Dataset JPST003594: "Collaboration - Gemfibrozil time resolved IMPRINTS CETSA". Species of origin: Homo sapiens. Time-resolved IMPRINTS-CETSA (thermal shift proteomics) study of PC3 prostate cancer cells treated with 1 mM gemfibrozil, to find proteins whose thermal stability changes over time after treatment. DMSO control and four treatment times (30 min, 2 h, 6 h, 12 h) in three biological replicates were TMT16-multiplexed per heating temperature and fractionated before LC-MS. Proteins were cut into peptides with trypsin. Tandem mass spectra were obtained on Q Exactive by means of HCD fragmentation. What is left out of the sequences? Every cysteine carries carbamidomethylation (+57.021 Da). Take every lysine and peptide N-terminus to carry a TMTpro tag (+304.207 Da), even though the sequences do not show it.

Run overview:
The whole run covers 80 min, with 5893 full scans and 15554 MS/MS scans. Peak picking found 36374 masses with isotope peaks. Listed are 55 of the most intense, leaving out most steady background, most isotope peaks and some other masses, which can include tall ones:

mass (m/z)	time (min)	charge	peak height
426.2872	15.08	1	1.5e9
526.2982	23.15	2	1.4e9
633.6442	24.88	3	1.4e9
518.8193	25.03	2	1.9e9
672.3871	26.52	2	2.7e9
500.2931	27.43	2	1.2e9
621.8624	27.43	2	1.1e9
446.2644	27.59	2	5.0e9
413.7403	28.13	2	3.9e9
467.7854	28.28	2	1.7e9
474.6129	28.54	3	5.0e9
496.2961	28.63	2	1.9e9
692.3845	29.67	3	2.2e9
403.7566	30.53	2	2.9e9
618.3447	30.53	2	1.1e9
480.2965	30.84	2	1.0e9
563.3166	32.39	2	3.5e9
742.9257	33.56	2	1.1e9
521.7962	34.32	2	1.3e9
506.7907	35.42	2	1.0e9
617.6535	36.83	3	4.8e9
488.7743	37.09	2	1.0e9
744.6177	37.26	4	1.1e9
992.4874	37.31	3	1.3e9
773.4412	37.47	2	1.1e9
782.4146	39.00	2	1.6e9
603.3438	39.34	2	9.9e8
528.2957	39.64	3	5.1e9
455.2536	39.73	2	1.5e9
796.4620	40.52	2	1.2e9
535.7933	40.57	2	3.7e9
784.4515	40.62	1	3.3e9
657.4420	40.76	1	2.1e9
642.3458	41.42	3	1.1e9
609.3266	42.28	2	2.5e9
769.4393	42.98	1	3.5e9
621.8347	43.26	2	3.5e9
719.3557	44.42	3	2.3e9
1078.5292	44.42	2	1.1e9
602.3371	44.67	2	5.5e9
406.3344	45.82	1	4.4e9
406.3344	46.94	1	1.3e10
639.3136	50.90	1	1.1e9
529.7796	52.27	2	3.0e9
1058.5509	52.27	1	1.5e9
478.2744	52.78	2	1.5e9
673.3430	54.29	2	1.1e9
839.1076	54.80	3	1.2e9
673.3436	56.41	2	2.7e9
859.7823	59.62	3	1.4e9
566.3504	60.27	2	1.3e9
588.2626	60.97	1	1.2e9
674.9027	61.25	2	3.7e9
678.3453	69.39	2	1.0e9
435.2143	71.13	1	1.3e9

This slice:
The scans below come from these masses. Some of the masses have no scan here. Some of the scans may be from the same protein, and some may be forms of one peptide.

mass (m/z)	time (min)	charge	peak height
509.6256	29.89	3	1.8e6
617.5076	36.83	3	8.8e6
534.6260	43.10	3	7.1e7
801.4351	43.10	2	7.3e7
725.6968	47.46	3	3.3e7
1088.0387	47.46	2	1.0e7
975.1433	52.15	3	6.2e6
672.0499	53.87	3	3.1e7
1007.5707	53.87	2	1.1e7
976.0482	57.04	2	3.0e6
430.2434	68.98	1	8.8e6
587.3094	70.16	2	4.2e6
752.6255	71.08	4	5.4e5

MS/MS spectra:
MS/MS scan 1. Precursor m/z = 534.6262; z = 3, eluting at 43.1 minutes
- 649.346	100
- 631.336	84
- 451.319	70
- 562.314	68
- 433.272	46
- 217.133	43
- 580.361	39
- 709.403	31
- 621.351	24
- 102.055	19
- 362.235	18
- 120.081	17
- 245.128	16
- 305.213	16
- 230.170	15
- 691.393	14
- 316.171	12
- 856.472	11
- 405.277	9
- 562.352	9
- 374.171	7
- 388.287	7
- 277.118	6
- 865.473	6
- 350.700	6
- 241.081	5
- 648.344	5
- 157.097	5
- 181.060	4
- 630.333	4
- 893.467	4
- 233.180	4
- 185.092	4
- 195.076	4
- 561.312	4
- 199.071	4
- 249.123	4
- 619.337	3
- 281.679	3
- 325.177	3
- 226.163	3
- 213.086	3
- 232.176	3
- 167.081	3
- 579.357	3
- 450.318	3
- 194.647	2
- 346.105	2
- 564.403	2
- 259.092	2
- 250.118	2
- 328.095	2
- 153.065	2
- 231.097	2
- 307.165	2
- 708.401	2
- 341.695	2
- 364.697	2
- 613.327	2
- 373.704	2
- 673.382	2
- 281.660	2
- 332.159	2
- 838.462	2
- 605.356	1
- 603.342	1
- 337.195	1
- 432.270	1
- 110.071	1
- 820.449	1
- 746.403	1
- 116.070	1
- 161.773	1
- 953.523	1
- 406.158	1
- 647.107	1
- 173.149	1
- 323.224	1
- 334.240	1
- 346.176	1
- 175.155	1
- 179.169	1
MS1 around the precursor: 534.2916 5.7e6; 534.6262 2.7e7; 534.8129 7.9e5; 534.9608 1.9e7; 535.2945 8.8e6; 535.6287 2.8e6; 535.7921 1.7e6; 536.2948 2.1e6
Fragment ions: 102.055 is imm(E); 120.081 is imm(F); 157.097 is internal SP-CO; 167.081 is internal SP-H2O; 185.092 is internal SP; 217.133 is internal PF-CO; 226.163 is y1++; 231.097 is internal EE-CO; 241.081 is internal EE-H2O; 245.128 is internal PF; 249.123 is internal FE-CO; 259.092 is internal EE; 277.118 is internal FE; 281.679 is y2-H2O++; 305.213 is whole tag; 332.159 is internal SPF; 334.240 is a1; 362.235 is b1; 374.171 is internal PFE; 405.277 is a2; 406.158 is internal FEE; 433.272 is b2; 451.319 is y1; 562.314 is b3; 562.352 is y2-H2O; 580.361 is y2; 621.351 is a4; 631.336 is b4-H2O; 649.346 is b4; 691.393 is y3-H2O; 709.403 is y3; 746.403 is b5; 838.462 is y4-H2O; 856.472 is y4; 865.473 is a6; 893.467 is b6; 953.523 is y5
Putative peptide: GAESPFEEK - 0.99
From: Microtubule-associated protein 1B (MAP1B, P46821)

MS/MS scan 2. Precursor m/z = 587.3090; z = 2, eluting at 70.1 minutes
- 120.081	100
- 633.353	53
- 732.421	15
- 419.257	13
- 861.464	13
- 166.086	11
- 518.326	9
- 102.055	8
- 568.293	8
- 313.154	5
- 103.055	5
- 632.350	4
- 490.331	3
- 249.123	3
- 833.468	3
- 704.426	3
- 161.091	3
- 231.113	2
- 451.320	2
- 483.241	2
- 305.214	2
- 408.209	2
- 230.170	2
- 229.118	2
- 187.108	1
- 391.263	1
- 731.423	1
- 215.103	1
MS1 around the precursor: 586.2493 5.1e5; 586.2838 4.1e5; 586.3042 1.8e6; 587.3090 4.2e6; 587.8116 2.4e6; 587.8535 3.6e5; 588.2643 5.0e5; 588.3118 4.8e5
Fragment ions: 102.055 is imm(E); 120.081 is imm(F); 166.086 is y1; 187.108 is internal VD-CO; 215.103 is internal VD; 229.118 is internal VE; 305.214 is whole tag; 313.154 is y2; 391.263 is a1; 419.257 is b1; 490.331 is a2; 518.326 is b2; 633.353 is b3; 704.426 is a4; 732.421 is b4; 833.468 is a5; 861.464 is b5
Putative peptide: NVDVEFF - 0.99
From: Microtubule-associated protein 1B (MAP1B, P46821)

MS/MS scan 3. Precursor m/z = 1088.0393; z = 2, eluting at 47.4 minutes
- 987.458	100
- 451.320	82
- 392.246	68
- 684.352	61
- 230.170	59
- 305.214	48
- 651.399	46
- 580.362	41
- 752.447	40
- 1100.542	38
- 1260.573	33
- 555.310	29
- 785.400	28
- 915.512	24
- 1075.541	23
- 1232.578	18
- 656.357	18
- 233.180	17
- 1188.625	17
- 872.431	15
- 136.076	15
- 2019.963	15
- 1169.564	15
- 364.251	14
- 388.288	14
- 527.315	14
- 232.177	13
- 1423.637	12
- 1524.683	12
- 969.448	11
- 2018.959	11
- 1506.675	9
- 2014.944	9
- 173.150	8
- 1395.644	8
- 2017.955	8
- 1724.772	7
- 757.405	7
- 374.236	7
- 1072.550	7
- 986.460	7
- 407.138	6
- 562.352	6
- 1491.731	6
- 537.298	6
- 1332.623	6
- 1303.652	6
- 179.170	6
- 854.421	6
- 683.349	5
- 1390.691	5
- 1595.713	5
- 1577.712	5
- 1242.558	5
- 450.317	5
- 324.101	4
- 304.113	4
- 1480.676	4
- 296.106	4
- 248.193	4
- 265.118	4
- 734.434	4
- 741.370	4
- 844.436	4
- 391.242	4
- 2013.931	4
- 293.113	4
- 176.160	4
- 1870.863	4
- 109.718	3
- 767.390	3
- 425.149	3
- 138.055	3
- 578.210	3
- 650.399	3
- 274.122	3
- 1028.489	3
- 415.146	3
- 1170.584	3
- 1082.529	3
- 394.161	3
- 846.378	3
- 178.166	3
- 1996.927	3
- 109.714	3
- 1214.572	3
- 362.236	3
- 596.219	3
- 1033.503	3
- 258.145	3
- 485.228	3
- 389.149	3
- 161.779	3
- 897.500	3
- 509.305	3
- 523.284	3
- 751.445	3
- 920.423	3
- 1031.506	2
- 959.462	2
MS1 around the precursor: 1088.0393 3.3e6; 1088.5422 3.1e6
Fragment ions: 136.076 is imm(Y); 265.118 is internal YT; 274.122 is internal LC; 293.113 is internal YE; 296.106 is internal CY-CO; 304.113 is internal TSD; 305.214 is whole tag; 324.101 is internal CY; 364.251 is a1; 389.149 is internal DLC; 392.246 is b1; 394.161 is internal YET; 407.138 is internal CYT-H2O; 425.149 is internal CYT; 451.320 is y1; 527.315 is a2; 537.298 is b2-H2O; 555.310 is b2; 562.352 is y2-H2O; 580.362 is y2; 651.399 is y3; 656.357 is a3; 684.352 is b3; 734.434 is y4-H2O; 752.447 is y4; 757.405 is a4; 767.390 is b4-H2O; 785.400 is b4; 844.436 is a5; 854.421 is b5-H2O; 872.431 is b5; 897.500 is y5-H2O; 915.512 is y5; 959.462 is a6; 969.448 is b6-H2O; 987.458 is b6; 1072.550 is a7; 1075.541 is y6; 1082.529 is b7-H2O; 1100.542 is b7; 1188.625 is y7; 1232.578 is a8; 1242.558 is b8-H2O; 1260.573 is b8; 1303.652 is y8; 1390.691 is y9; 1395.644 is a9; 1423.637 is b9; 1491.731 is y10; 1506.675 is b10-H2O; 1524.683 is b10; 1577.712 is b11-H2O; 1595.713 is b11; 1724.772 is b12
Putative peptide: SYETSDLCYTAEK - 0.99
From: Microtubule-associated protein 1B (MAP1B, P46821)

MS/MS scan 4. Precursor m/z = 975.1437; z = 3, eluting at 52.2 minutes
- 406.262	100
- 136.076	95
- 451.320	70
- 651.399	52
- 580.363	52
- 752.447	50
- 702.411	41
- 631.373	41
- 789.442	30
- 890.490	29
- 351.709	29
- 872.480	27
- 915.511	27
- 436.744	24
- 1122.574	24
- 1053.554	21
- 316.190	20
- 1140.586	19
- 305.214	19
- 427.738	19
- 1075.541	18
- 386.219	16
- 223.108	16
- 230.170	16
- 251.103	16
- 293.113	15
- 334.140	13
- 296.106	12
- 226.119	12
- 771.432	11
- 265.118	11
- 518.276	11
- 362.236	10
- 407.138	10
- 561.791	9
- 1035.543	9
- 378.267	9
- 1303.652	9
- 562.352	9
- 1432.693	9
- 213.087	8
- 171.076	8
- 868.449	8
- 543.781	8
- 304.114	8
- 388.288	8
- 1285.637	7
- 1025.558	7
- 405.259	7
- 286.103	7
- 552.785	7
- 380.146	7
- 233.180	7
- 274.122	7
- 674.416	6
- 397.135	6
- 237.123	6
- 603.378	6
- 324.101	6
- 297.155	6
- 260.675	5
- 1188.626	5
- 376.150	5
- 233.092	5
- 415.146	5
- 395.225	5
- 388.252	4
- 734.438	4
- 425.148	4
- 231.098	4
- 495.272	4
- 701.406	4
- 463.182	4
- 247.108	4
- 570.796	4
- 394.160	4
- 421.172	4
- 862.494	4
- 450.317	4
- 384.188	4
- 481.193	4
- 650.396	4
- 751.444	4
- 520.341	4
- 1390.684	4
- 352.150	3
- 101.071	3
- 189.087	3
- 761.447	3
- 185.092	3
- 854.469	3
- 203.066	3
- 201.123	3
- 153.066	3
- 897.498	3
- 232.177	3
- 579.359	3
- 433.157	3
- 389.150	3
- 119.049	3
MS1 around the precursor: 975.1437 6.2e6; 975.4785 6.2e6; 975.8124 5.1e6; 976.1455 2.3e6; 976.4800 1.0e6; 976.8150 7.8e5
Compared with scan 3, this peptide measures about 748.35 Da heavier. The peaks in common include scan 3's y1, y2, y3, y4, y5, y6, y7 and y9. Shifted by that mass: scan 3's b1 to 1140.586 (b8 here), b2 to 1303.652 (b9 here), b3 to 1432.693 (b10 here).
Fragment ions: 101.071 is imm(Q); 136.076 is imm(Y); 171.076 is internal ST-H2O; 189.087 is internal ST; 203.066 is internal SD; 213.087 is internal ET-H2O; 223.108 is internal YS-CO; 226.119 is internal PQ; 231.098 is internal ET; 233.092 is internal YS-H2O; 237.123 is internal TY-CO; 247.108 is internal TY-H2O; 251.103 is internal YS; 265.118 is internal TY; 274.122 is internal LC; 286.103 is internal TSD-H2O; 293.113 is internal YE; 296.106 is internal CY-CO; 297.155 is internal PQA; 304.114 is internal TSD; 305.214 is whole tag; 324.101 is internal CY; 334.140 is internal STY-H2O; 352.150 is internal STY; 376.150 is internal YET-H2O; 378.267 is a1; 380.146 is internal SYE; 384.188 is internal PQAS; 389.150 is internal DLC; 394.160 is internal YET; 406.262 is b1; 407.138 is internal CYT-H2O; 425.148 is internal CYT; 433.157 is internal ETSD; 451.320 is y1; 481.193 is internal SYET; 562.352 is y2-H2O; 580.363 is y2; 603.378 is a3; 631.373 is b3; 651.399 is y3; 674.416 is a4; 702.411 is b4; 734.438 is y4-H2O; 752.447 is y4; 761.447 is a5; 771.432 is b5-H2O; 789.442 is b5; 862.494 is a6; 872.480 is b6-H2O; 890.490 is b6; 897.498 is y5-H2O; 915.511 is y5; 1025.558 is a7; 1035.543 is b7-H2O; 1053.554 is b7; 1075.541 is y6; 1122.574 is b8-H2O; 1140.586 is b8; 1188.626 is y7; 1285.637 is b9-H2O; 1303.652 is b9; 1390.684 is y9; 1432.693 is b10
Putative peptide: TPQASTYSYETSDLCYTAEK - 0.99
From: Microtubule-associated protein 1B (MAP1B, P46821)

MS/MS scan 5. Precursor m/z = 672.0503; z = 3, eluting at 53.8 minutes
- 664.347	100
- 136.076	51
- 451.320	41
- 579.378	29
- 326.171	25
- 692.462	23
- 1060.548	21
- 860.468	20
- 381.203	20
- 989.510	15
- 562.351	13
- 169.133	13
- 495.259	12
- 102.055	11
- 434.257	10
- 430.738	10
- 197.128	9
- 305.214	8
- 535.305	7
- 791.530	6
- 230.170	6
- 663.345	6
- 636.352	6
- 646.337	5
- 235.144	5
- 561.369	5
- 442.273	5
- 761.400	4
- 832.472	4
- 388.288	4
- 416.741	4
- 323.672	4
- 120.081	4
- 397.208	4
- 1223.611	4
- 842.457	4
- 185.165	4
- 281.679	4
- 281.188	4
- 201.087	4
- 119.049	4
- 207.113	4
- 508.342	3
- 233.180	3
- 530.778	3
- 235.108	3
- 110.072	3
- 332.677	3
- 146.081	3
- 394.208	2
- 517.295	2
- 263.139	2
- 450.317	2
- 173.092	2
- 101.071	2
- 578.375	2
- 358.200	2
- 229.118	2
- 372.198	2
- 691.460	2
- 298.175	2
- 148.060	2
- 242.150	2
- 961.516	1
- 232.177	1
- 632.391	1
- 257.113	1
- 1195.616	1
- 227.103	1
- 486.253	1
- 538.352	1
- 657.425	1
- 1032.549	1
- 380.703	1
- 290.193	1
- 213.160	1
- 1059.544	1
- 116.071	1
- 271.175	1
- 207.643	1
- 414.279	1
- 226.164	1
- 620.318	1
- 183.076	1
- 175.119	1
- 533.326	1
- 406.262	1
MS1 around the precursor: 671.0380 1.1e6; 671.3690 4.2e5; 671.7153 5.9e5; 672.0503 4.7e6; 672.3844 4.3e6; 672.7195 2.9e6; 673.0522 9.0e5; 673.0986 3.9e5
Fragment ions: 101.071 is imm(Q); 102.055 is imm(E); 136.076 is imm(Y); 169.133 is internal PV-CO; 173.092 is internal EA-CO; 183.076 is internal EA-H2O; 185.165 is internal VI-CO; 197.128 is internal PV; 201.087 is internal EA; 207.113 is internal AY-CO; 213.160 is internal VI; 226.164 is y1++; 227.103 is internal EP; 229.118 is internal VE; 235.108 is internal AY; 235.144 is internal YV-CO; 242.150 is internal IQ; 263.139 is internal YV; 281.679 is y2-NH3++; 290.193 is y2++; 305.214 is whole tag; 326.171 is internal EPV; 397.208 is internal PVEA; 406.262 is a1; 434.257 is b1; 451.320 is y1; 517.295 is b2-H2O; 535.305 is b2; 561.369 is y2-H2O; 562.351 is y2-NH3; 579.378 is y2; 636.352 is a3; 646.337 is b3-H2O; 664.347 is b3; 692.462 is y3; 761.400 is b4; 791.530 is y4; 832.472 is a5; 842.457 is b5-H2O; 860.468 is b5; 961.516 is a6; 989.510 is b6; 1032.549 is a7; 1060.548 is b7; 1195.616 is a8; 1223.611 is b8
Putative peptide: ETEPVEAYVIQK - 0.99
From: Microtubule-associated protein 1B (MAP1B, P46821)

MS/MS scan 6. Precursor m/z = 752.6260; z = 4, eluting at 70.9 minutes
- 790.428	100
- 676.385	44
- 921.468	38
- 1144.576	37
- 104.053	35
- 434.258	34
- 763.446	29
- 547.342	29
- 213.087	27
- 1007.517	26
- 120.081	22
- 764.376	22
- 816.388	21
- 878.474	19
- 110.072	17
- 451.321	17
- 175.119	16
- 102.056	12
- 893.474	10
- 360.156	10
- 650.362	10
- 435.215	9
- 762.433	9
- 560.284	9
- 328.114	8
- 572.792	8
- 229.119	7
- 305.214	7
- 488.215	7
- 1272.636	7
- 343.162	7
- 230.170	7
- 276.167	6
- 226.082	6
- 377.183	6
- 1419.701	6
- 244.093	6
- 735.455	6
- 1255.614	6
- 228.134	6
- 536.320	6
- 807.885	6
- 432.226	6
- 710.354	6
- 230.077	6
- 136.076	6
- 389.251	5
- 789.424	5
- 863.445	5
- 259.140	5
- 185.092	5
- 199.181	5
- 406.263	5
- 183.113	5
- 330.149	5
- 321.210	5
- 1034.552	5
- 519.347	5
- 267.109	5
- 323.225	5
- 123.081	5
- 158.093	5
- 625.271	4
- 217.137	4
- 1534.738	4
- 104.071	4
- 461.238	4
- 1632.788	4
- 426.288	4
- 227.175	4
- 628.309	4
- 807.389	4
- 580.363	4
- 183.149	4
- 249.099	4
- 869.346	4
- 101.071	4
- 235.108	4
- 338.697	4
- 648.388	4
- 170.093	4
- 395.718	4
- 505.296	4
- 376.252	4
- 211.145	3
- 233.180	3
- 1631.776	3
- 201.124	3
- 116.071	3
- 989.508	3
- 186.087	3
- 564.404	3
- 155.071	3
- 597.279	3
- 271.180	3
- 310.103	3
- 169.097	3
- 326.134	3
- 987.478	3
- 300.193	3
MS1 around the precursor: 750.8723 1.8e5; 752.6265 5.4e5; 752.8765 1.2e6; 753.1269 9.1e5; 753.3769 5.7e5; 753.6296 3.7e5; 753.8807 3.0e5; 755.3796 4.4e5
Fragment ions: 101.071 is imm(Q); 102.056 is imm(E); 104.053 is imm(M); 110.072 is imm(H); 120.081 is imm(F); 158.093 is y1-NH3; 175.119 is y1; 185.092 is internal DP-CO; 199.181 is internal IL-CO; 201.124 is internal DL-CO; 213.087 is internal DP; 226.082 is internal EN-H2O; 227.175 is internal IL; 228.134 is internal LN; 229.119 is internal DL; 230.077 is internal ND; 244.093 is internal EN; 249.099 is internal HE-H2O; 259.140 is y2-NH3; 267.109 is internal HE; 276.167 is y2; 305.214 is whole tag; 328.114 is internal DPD; 343.162 is internal LND; 360.156 is internal PDF; 389.251 is y3; 406.263 is a1; 434.258 is b1; 488.215 is internal IENM; 519.347 is a2; 536.320 is y4; 547.342 is b2; 572.792 is y9++; 625.271 is internal PDFQH; 628.309 is y10-NH3++; 648.388 is a3; 650.362 is y5; 676.385 is b3; 710.354 is y11++; 762.433 is a4; 763.446 is y6; 790.428 is b4; 807.389 is y13-H2O++; 807.885 is y13-NH3++; 816.388 is y13++; 878.474 is y7; 893.474 is a5; 921.468 is b5; 987.478 is y16++; 989.508 is y8-H2O; 1007.517 is y8; 1034.552 is b6; 1144.576 is y9; 1255.614 is y10-NH3; 1272.636 is y10; 1419.701 is y11; 1534.738 is y12; 1631.776 is y13; 1632.788 is y13 M+1
Putative peptide: EIENMILNDPDFQHEDLNFLTR - 0.99
From: Peroxisomal acyl-coenzyme A oxidase 1 (ACOX1, Q15067)

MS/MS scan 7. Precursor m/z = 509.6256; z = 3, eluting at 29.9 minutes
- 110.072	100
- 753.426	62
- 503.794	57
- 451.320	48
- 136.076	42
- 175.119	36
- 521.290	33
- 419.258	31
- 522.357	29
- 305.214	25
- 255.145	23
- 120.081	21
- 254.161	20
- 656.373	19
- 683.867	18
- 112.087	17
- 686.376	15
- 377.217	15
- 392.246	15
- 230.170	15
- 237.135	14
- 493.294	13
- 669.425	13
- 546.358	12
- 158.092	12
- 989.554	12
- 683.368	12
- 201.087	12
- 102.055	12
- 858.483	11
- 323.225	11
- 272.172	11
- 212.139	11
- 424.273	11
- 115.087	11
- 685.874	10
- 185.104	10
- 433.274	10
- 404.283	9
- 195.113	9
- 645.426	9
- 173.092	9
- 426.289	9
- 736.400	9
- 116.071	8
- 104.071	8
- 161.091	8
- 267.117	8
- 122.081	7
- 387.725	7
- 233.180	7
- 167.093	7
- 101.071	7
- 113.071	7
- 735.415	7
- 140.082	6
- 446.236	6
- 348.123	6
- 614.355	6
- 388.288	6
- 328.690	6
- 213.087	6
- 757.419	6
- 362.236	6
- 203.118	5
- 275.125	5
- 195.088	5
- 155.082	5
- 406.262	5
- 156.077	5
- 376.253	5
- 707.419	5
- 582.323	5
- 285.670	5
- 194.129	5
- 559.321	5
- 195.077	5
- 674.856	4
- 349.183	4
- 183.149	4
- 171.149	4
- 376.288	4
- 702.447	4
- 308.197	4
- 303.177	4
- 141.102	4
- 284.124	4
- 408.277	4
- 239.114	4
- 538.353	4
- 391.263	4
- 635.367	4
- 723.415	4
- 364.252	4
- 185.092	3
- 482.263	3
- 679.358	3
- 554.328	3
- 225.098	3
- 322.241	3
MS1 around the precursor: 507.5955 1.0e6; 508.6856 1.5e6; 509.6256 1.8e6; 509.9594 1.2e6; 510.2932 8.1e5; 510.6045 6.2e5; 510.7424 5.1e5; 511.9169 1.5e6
Fragment ions: 102.055 is imm(E); 112.087 is imm(R-NH3); 158.092 is y1-NH3; 175.119 is y1; 254.161 is y2-H2O; 255.145 is y2-NH3; 272.172 is y2; 305.214 is whole tag; 308.197 is internal PPI; 328.690 is y6++; 364.252 is a1; 377.217 is y7++; 387.725 is b4++; 392.246 is b1; 446.236 is y4; 482.263 is internal PPISS; 493.294 is a2; 503.794 is y9++; 521.290 is b2; 559.321 is y5; 656.373 is y6; 735.415 is y7-H2O; 736.400 is y7-NH3; 753.426 is y7; 757.419 is b4-NH3; 989.554 is y9-NH3
Putative peptide: SEPRPPISSPR - 0.99
From: Rab11 family-interacting protein 1 (RAB11FIP1, Q6WKZ4)

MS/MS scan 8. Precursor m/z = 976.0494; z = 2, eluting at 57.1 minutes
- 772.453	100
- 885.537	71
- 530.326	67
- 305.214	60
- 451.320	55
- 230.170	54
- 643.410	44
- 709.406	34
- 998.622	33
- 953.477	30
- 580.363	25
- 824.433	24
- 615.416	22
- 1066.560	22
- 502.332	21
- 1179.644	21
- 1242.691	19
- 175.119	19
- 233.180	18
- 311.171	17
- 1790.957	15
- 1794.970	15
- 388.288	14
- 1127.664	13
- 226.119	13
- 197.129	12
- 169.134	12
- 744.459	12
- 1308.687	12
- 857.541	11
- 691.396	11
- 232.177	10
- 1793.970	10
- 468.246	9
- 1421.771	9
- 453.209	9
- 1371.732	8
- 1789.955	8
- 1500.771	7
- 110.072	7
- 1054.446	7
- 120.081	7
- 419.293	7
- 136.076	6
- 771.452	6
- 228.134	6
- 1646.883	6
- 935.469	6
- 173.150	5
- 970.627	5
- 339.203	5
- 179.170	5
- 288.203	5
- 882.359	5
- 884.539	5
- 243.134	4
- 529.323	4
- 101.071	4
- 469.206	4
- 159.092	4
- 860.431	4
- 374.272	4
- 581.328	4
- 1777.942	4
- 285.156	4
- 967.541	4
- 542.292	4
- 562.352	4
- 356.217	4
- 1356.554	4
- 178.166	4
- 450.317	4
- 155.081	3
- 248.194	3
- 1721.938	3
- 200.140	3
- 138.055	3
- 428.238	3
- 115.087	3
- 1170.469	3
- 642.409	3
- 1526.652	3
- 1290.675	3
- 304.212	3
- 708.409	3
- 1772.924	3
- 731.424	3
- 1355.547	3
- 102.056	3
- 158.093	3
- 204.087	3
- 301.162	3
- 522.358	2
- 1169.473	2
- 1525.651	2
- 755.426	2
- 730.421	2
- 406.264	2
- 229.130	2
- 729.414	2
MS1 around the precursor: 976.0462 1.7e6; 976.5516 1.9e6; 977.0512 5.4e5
Fragment ions: 101.071 is imm(Q); 102.056 is imm(E); 243.134 is internal LE; 305.214 is whole tag; 356.217 is internal LEL; 374.272 is a1; 451.320 is y1; 502.332 is a2; 530.326 is b2; 562.352 is y2-H2O; 580.363 is y2; 615.416 is a3; 643.410 is b3; 691.396 is y3-H2O; 709.406 is y3; 744.459 is a4; 755.426 is b4-NH3; 772.453 is b4; 824.433 is y4; 857.541 is a5; 885.537 is b5; 935.469 is y5-H2O; 953.477 is y5; 967.541 is parent-NH3++; 970.627 is a6; 998.622 is b6; 1066.560 is y6; 1127.664 is b7; 1179.644 is y7; 1242.691 is b8; 1290.675 is y8-H2O; 1308.687 is y8; 1371.732 is b9; 1421.771 is y9; 1500.771 is b10
Putative peptide: PQLELIEDEEK - 0.99
From: Microtubule-associated protein 1B (MAP1B, P46821)

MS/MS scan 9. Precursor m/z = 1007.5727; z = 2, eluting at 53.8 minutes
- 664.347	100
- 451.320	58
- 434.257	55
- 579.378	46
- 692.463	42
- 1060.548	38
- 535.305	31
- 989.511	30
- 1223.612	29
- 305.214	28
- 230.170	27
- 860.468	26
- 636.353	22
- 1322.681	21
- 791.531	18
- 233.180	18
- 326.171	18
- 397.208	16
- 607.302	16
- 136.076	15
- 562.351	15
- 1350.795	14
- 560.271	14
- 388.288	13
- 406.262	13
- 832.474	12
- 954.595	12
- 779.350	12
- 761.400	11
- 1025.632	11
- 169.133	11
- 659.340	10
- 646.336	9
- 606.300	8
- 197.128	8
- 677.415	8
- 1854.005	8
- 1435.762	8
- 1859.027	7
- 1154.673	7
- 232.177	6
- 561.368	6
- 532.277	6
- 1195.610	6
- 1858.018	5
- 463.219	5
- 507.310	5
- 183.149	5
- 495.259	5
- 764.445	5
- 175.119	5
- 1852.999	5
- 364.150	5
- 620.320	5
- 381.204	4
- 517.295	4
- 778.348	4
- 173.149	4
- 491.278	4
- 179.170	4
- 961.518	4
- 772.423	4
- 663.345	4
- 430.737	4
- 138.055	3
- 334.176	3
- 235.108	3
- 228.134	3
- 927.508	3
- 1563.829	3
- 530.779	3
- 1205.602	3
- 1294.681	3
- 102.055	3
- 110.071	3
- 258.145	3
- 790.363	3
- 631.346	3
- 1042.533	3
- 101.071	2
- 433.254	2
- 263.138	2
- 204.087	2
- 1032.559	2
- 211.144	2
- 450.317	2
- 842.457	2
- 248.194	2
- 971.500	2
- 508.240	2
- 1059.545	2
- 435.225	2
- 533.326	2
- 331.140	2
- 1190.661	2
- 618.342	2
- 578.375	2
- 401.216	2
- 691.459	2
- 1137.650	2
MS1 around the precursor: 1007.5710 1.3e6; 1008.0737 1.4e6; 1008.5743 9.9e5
Same neutral mass as scan 5, in a different charge state and at about the same time. Recurring here: that scan's b5, b6, b7, b8, y1, y2, y3 and y4.
Fragment ions: 101.071 is imm(Q); 102.055 is imm(E); 136.076 is imm(Y); 169.133 is internal PV-CO; 197.128 is internal PV; 235.108 is internal AY; 263.138 is internal YV; 305.214 is whole tag; 326.171 is internal EPV; 334.176 is internal AYV; 364.150 is internal EAY; 397.208 is internal PVEA; 406.262 is a1; 434.257 is b1; 451.320 is y1; 463.219 is internal VEAY; 507.310 is a2; 517.295 is b2-H2O; 535.305 is b2; 560.271 is internal PVEAY; 561.368 is y2-H2O; 562.351 is y2-NH3; 579.378 is y2; 636.353 is a3; 646.336 is b3-H2O; 659.340 is internal PVEAYV; 664.347 is b3; 692.463 is y3; 761.400 is b4; 791.531 is y4; 832.474 is a5; 842.457 is b5-H2O; 860.468 is b5; 954.595 is y5; 961.518 is a6; 971.500 is b6-H2O; 989.511 is b6; 1025.632 is y6; 1032.559 is a7; 1042.533 is b7-H2O; 1060.548 is b7; 1137.650 is y7-NH3; 1154.673 is y7; 1195.610 is a8; 1205.602 is b8-H2O; 1223.612 is b8; 1294.681 is a9; 1322.681 is b9; 1350.795 is y9; 1435.762 is b10; 1563.829 is b11
Putative peptide: ETEPVEAYVIQK - 0.99
From: Microtubule-associated protein 1B (MAP1B, P46821)

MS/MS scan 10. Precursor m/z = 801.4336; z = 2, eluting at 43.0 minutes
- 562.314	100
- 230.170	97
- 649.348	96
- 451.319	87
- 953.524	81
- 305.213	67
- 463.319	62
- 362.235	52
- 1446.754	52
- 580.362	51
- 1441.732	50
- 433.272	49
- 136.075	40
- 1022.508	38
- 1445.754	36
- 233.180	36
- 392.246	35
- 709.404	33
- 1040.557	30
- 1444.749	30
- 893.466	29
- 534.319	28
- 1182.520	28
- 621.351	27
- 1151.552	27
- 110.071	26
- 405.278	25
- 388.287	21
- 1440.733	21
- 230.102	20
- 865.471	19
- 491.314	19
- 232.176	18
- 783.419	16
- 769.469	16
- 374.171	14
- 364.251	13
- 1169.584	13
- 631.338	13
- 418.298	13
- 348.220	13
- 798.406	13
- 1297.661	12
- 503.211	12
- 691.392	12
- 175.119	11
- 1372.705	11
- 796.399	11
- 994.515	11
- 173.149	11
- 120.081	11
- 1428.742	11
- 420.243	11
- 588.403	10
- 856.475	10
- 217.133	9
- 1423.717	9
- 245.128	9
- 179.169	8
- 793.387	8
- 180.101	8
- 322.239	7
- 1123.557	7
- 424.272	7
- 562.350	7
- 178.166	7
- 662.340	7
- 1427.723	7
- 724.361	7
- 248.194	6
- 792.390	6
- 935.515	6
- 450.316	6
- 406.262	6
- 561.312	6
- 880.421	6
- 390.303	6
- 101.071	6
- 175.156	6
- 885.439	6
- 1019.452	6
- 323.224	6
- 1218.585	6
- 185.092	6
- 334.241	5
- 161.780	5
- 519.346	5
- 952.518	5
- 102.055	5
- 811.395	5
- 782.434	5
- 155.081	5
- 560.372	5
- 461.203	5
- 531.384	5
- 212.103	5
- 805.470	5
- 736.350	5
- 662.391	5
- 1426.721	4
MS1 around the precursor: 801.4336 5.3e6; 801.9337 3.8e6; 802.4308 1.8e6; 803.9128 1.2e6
Same neutral mass as scan 1, at another charge and at about the same time. Recurring here: that scan's b3, b4, b6, y1, y2, y3, y4 and y5.
Fragment ions: 102.055 is imm(E); 120.081 is imm(F); 185.092 is internal SP; 217.133 is internal PF-CO; 245.128 is internal PF; 305.213 is whole tag; 334.241 is a1; 362.235 is b1; 374.171 is internal PFE; 405.278 is a2; 433.272 is b2; 451.319 is y1; 461.203 is internal ESPF; 503.211 is internal PFEE; 534.319 is a3; 562.314 is b3; 562.350 is y2-H2O; 580.362 is y2; 621.351 is a4; 631.338 is b4-H2O; 649.348 is b4; 691.392 is y3-H2O; 709.404 is y3; 856.475 is y4; 865.471 is a6; 893.466 is b6; 935.515 is y5-H2O; 953.524 is y5; 994.515 is a7; 1022.508 is b7; 1040.557 is y6; 1123.557 is a8; 1151.552 is b8
Putative peptide: GAESPFEEK - 0.99
From: Microtubule-associated protein 1B (MAP1B, P46821)

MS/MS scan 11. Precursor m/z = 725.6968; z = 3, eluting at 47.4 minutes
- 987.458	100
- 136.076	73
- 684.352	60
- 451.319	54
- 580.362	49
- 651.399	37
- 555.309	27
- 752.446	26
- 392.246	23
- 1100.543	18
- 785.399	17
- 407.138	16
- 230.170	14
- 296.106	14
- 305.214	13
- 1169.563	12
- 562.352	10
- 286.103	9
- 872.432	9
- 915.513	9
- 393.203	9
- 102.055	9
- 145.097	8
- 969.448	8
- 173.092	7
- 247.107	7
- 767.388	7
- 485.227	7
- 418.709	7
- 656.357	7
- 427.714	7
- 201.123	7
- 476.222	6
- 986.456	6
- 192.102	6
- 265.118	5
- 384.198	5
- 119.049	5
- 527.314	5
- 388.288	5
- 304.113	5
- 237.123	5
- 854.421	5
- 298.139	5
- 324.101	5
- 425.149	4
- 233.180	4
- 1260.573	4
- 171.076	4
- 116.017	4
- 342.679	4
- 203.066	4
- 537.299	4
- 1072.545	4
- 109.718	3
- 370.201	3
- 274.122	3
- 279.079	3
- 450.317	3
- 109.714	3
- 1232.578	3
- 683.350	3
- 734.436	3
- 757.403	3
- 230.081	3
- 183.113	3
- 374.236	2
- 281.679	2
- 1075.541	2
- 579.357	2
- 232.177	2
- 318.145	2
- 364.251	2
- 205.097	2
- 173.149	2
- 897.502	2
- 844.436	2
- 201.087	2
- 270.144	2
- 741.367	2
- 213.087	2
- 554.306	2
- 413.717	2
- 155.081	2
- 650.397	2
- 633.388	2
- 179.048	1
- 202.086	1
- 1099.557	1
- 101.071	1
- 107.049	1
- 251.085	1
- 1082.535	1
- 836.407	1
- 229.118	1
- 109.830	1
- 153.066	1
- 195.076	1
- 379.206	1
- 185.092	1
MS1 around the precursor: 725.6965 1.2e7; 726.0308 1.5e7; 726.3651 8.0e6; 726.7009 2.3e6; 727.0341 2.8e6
The same neutral mass as scan 3, at another charge and at about the same time. The peaks in common include that scan's b7, b8, y1, y2, y3, y4, y5 and y6.
Fragment ions: 102.055 is imm(E); 136.076 is imm(Y); 145.097 is internal TA-CO; 155.081 is internal TA-H2O; 173.092 is internal TA; 201.087 is internal AE; 201.123 is internal DL-CO; 203.066 is internal SD; 229.118 is internal DL; 237.123 is internal YT-CO; 247.107 is internal YT-H2O; 265.118 is internal YT; 274.122 is internal LC; 281.679 is y2-H2O++; 286.103 is internal TSD-H2O; 296.106 is internal CY-CO; 304.113 is internal TSD; 305.214 is whole tag; 324.101 is internal CY; 364.251 is a1; 392.246 is b1; 407.138 is internal CYT-H2O; 425.149 is internal CYT; 451.319 is y1; 527.314 is a2; 537.299 is b2-H2O; 555.309 is b2; 562.352 is y2-H2O; 580.362 is y2; 633.388 is y3-H2O; 651.399 is y3; 656.357 is a3; 684.352 is b3; 734.436 is y4-H2O; 752.446 is y4; 757.403 is a4; 767.388 is b4-H2O; 785.399 is b4; 844.436 is a5; 854.421 is b5-H2O; 872.432 is b5; 897.502 is y5-H2O; 915.513 is y5; 969.448 is b6-H2O; 987.458 is b6; 1072.545 is a7; 1075.541 is y6; 1082.535 is b7-H2O; 1100.543 is b7; 1232.578 is a8; 1260.573 is b8
Putative peptide: SYETSDLCYTAEK - 0.99
From: Microtubule-associated protein 1B (MAP1B, P46821)

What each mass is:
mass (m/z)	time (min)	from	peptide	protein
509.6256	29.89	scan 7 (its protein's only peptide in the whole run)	SEPRPPISSPR	RAB11FIP1 (rests on one peptide)
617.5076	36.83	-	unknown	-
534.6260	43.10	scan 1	GAESPFEEK	MAP1B
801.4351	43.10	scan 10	GAESPFEEK	MAP1B
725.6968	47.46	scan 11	SYETSDLCYTAEK	MAP1B
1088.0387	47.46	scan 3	SYETSDLCYTAEK	MAP1B
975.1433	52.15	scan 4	TPQASTYSYETSDLCYTAEK	MAP1B
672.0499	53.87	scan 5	ETEPVEAYVIQK	MAP1B
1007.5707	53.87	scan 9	ETEPVEAYVIQK	MAP1B
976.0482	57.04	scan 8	PQLELIEDEEK	MAP1B
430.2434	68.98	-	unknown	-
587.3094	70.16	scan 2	NVDVEFF	MAP1B
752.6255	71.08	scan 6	EIENMILNDPDFQHEDLNFLTR	ACOX1

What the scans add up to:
- Scans 1, 2, 3, 4, 5, 8, 9, 10 and 11: 6 peptides of Microtubule-associated protein 1B (MAP1B, P46821). These scans cover residues 856-866, 869-880, 1424-1432, 2051-2070 and 2371-2377 of its 2468 residues.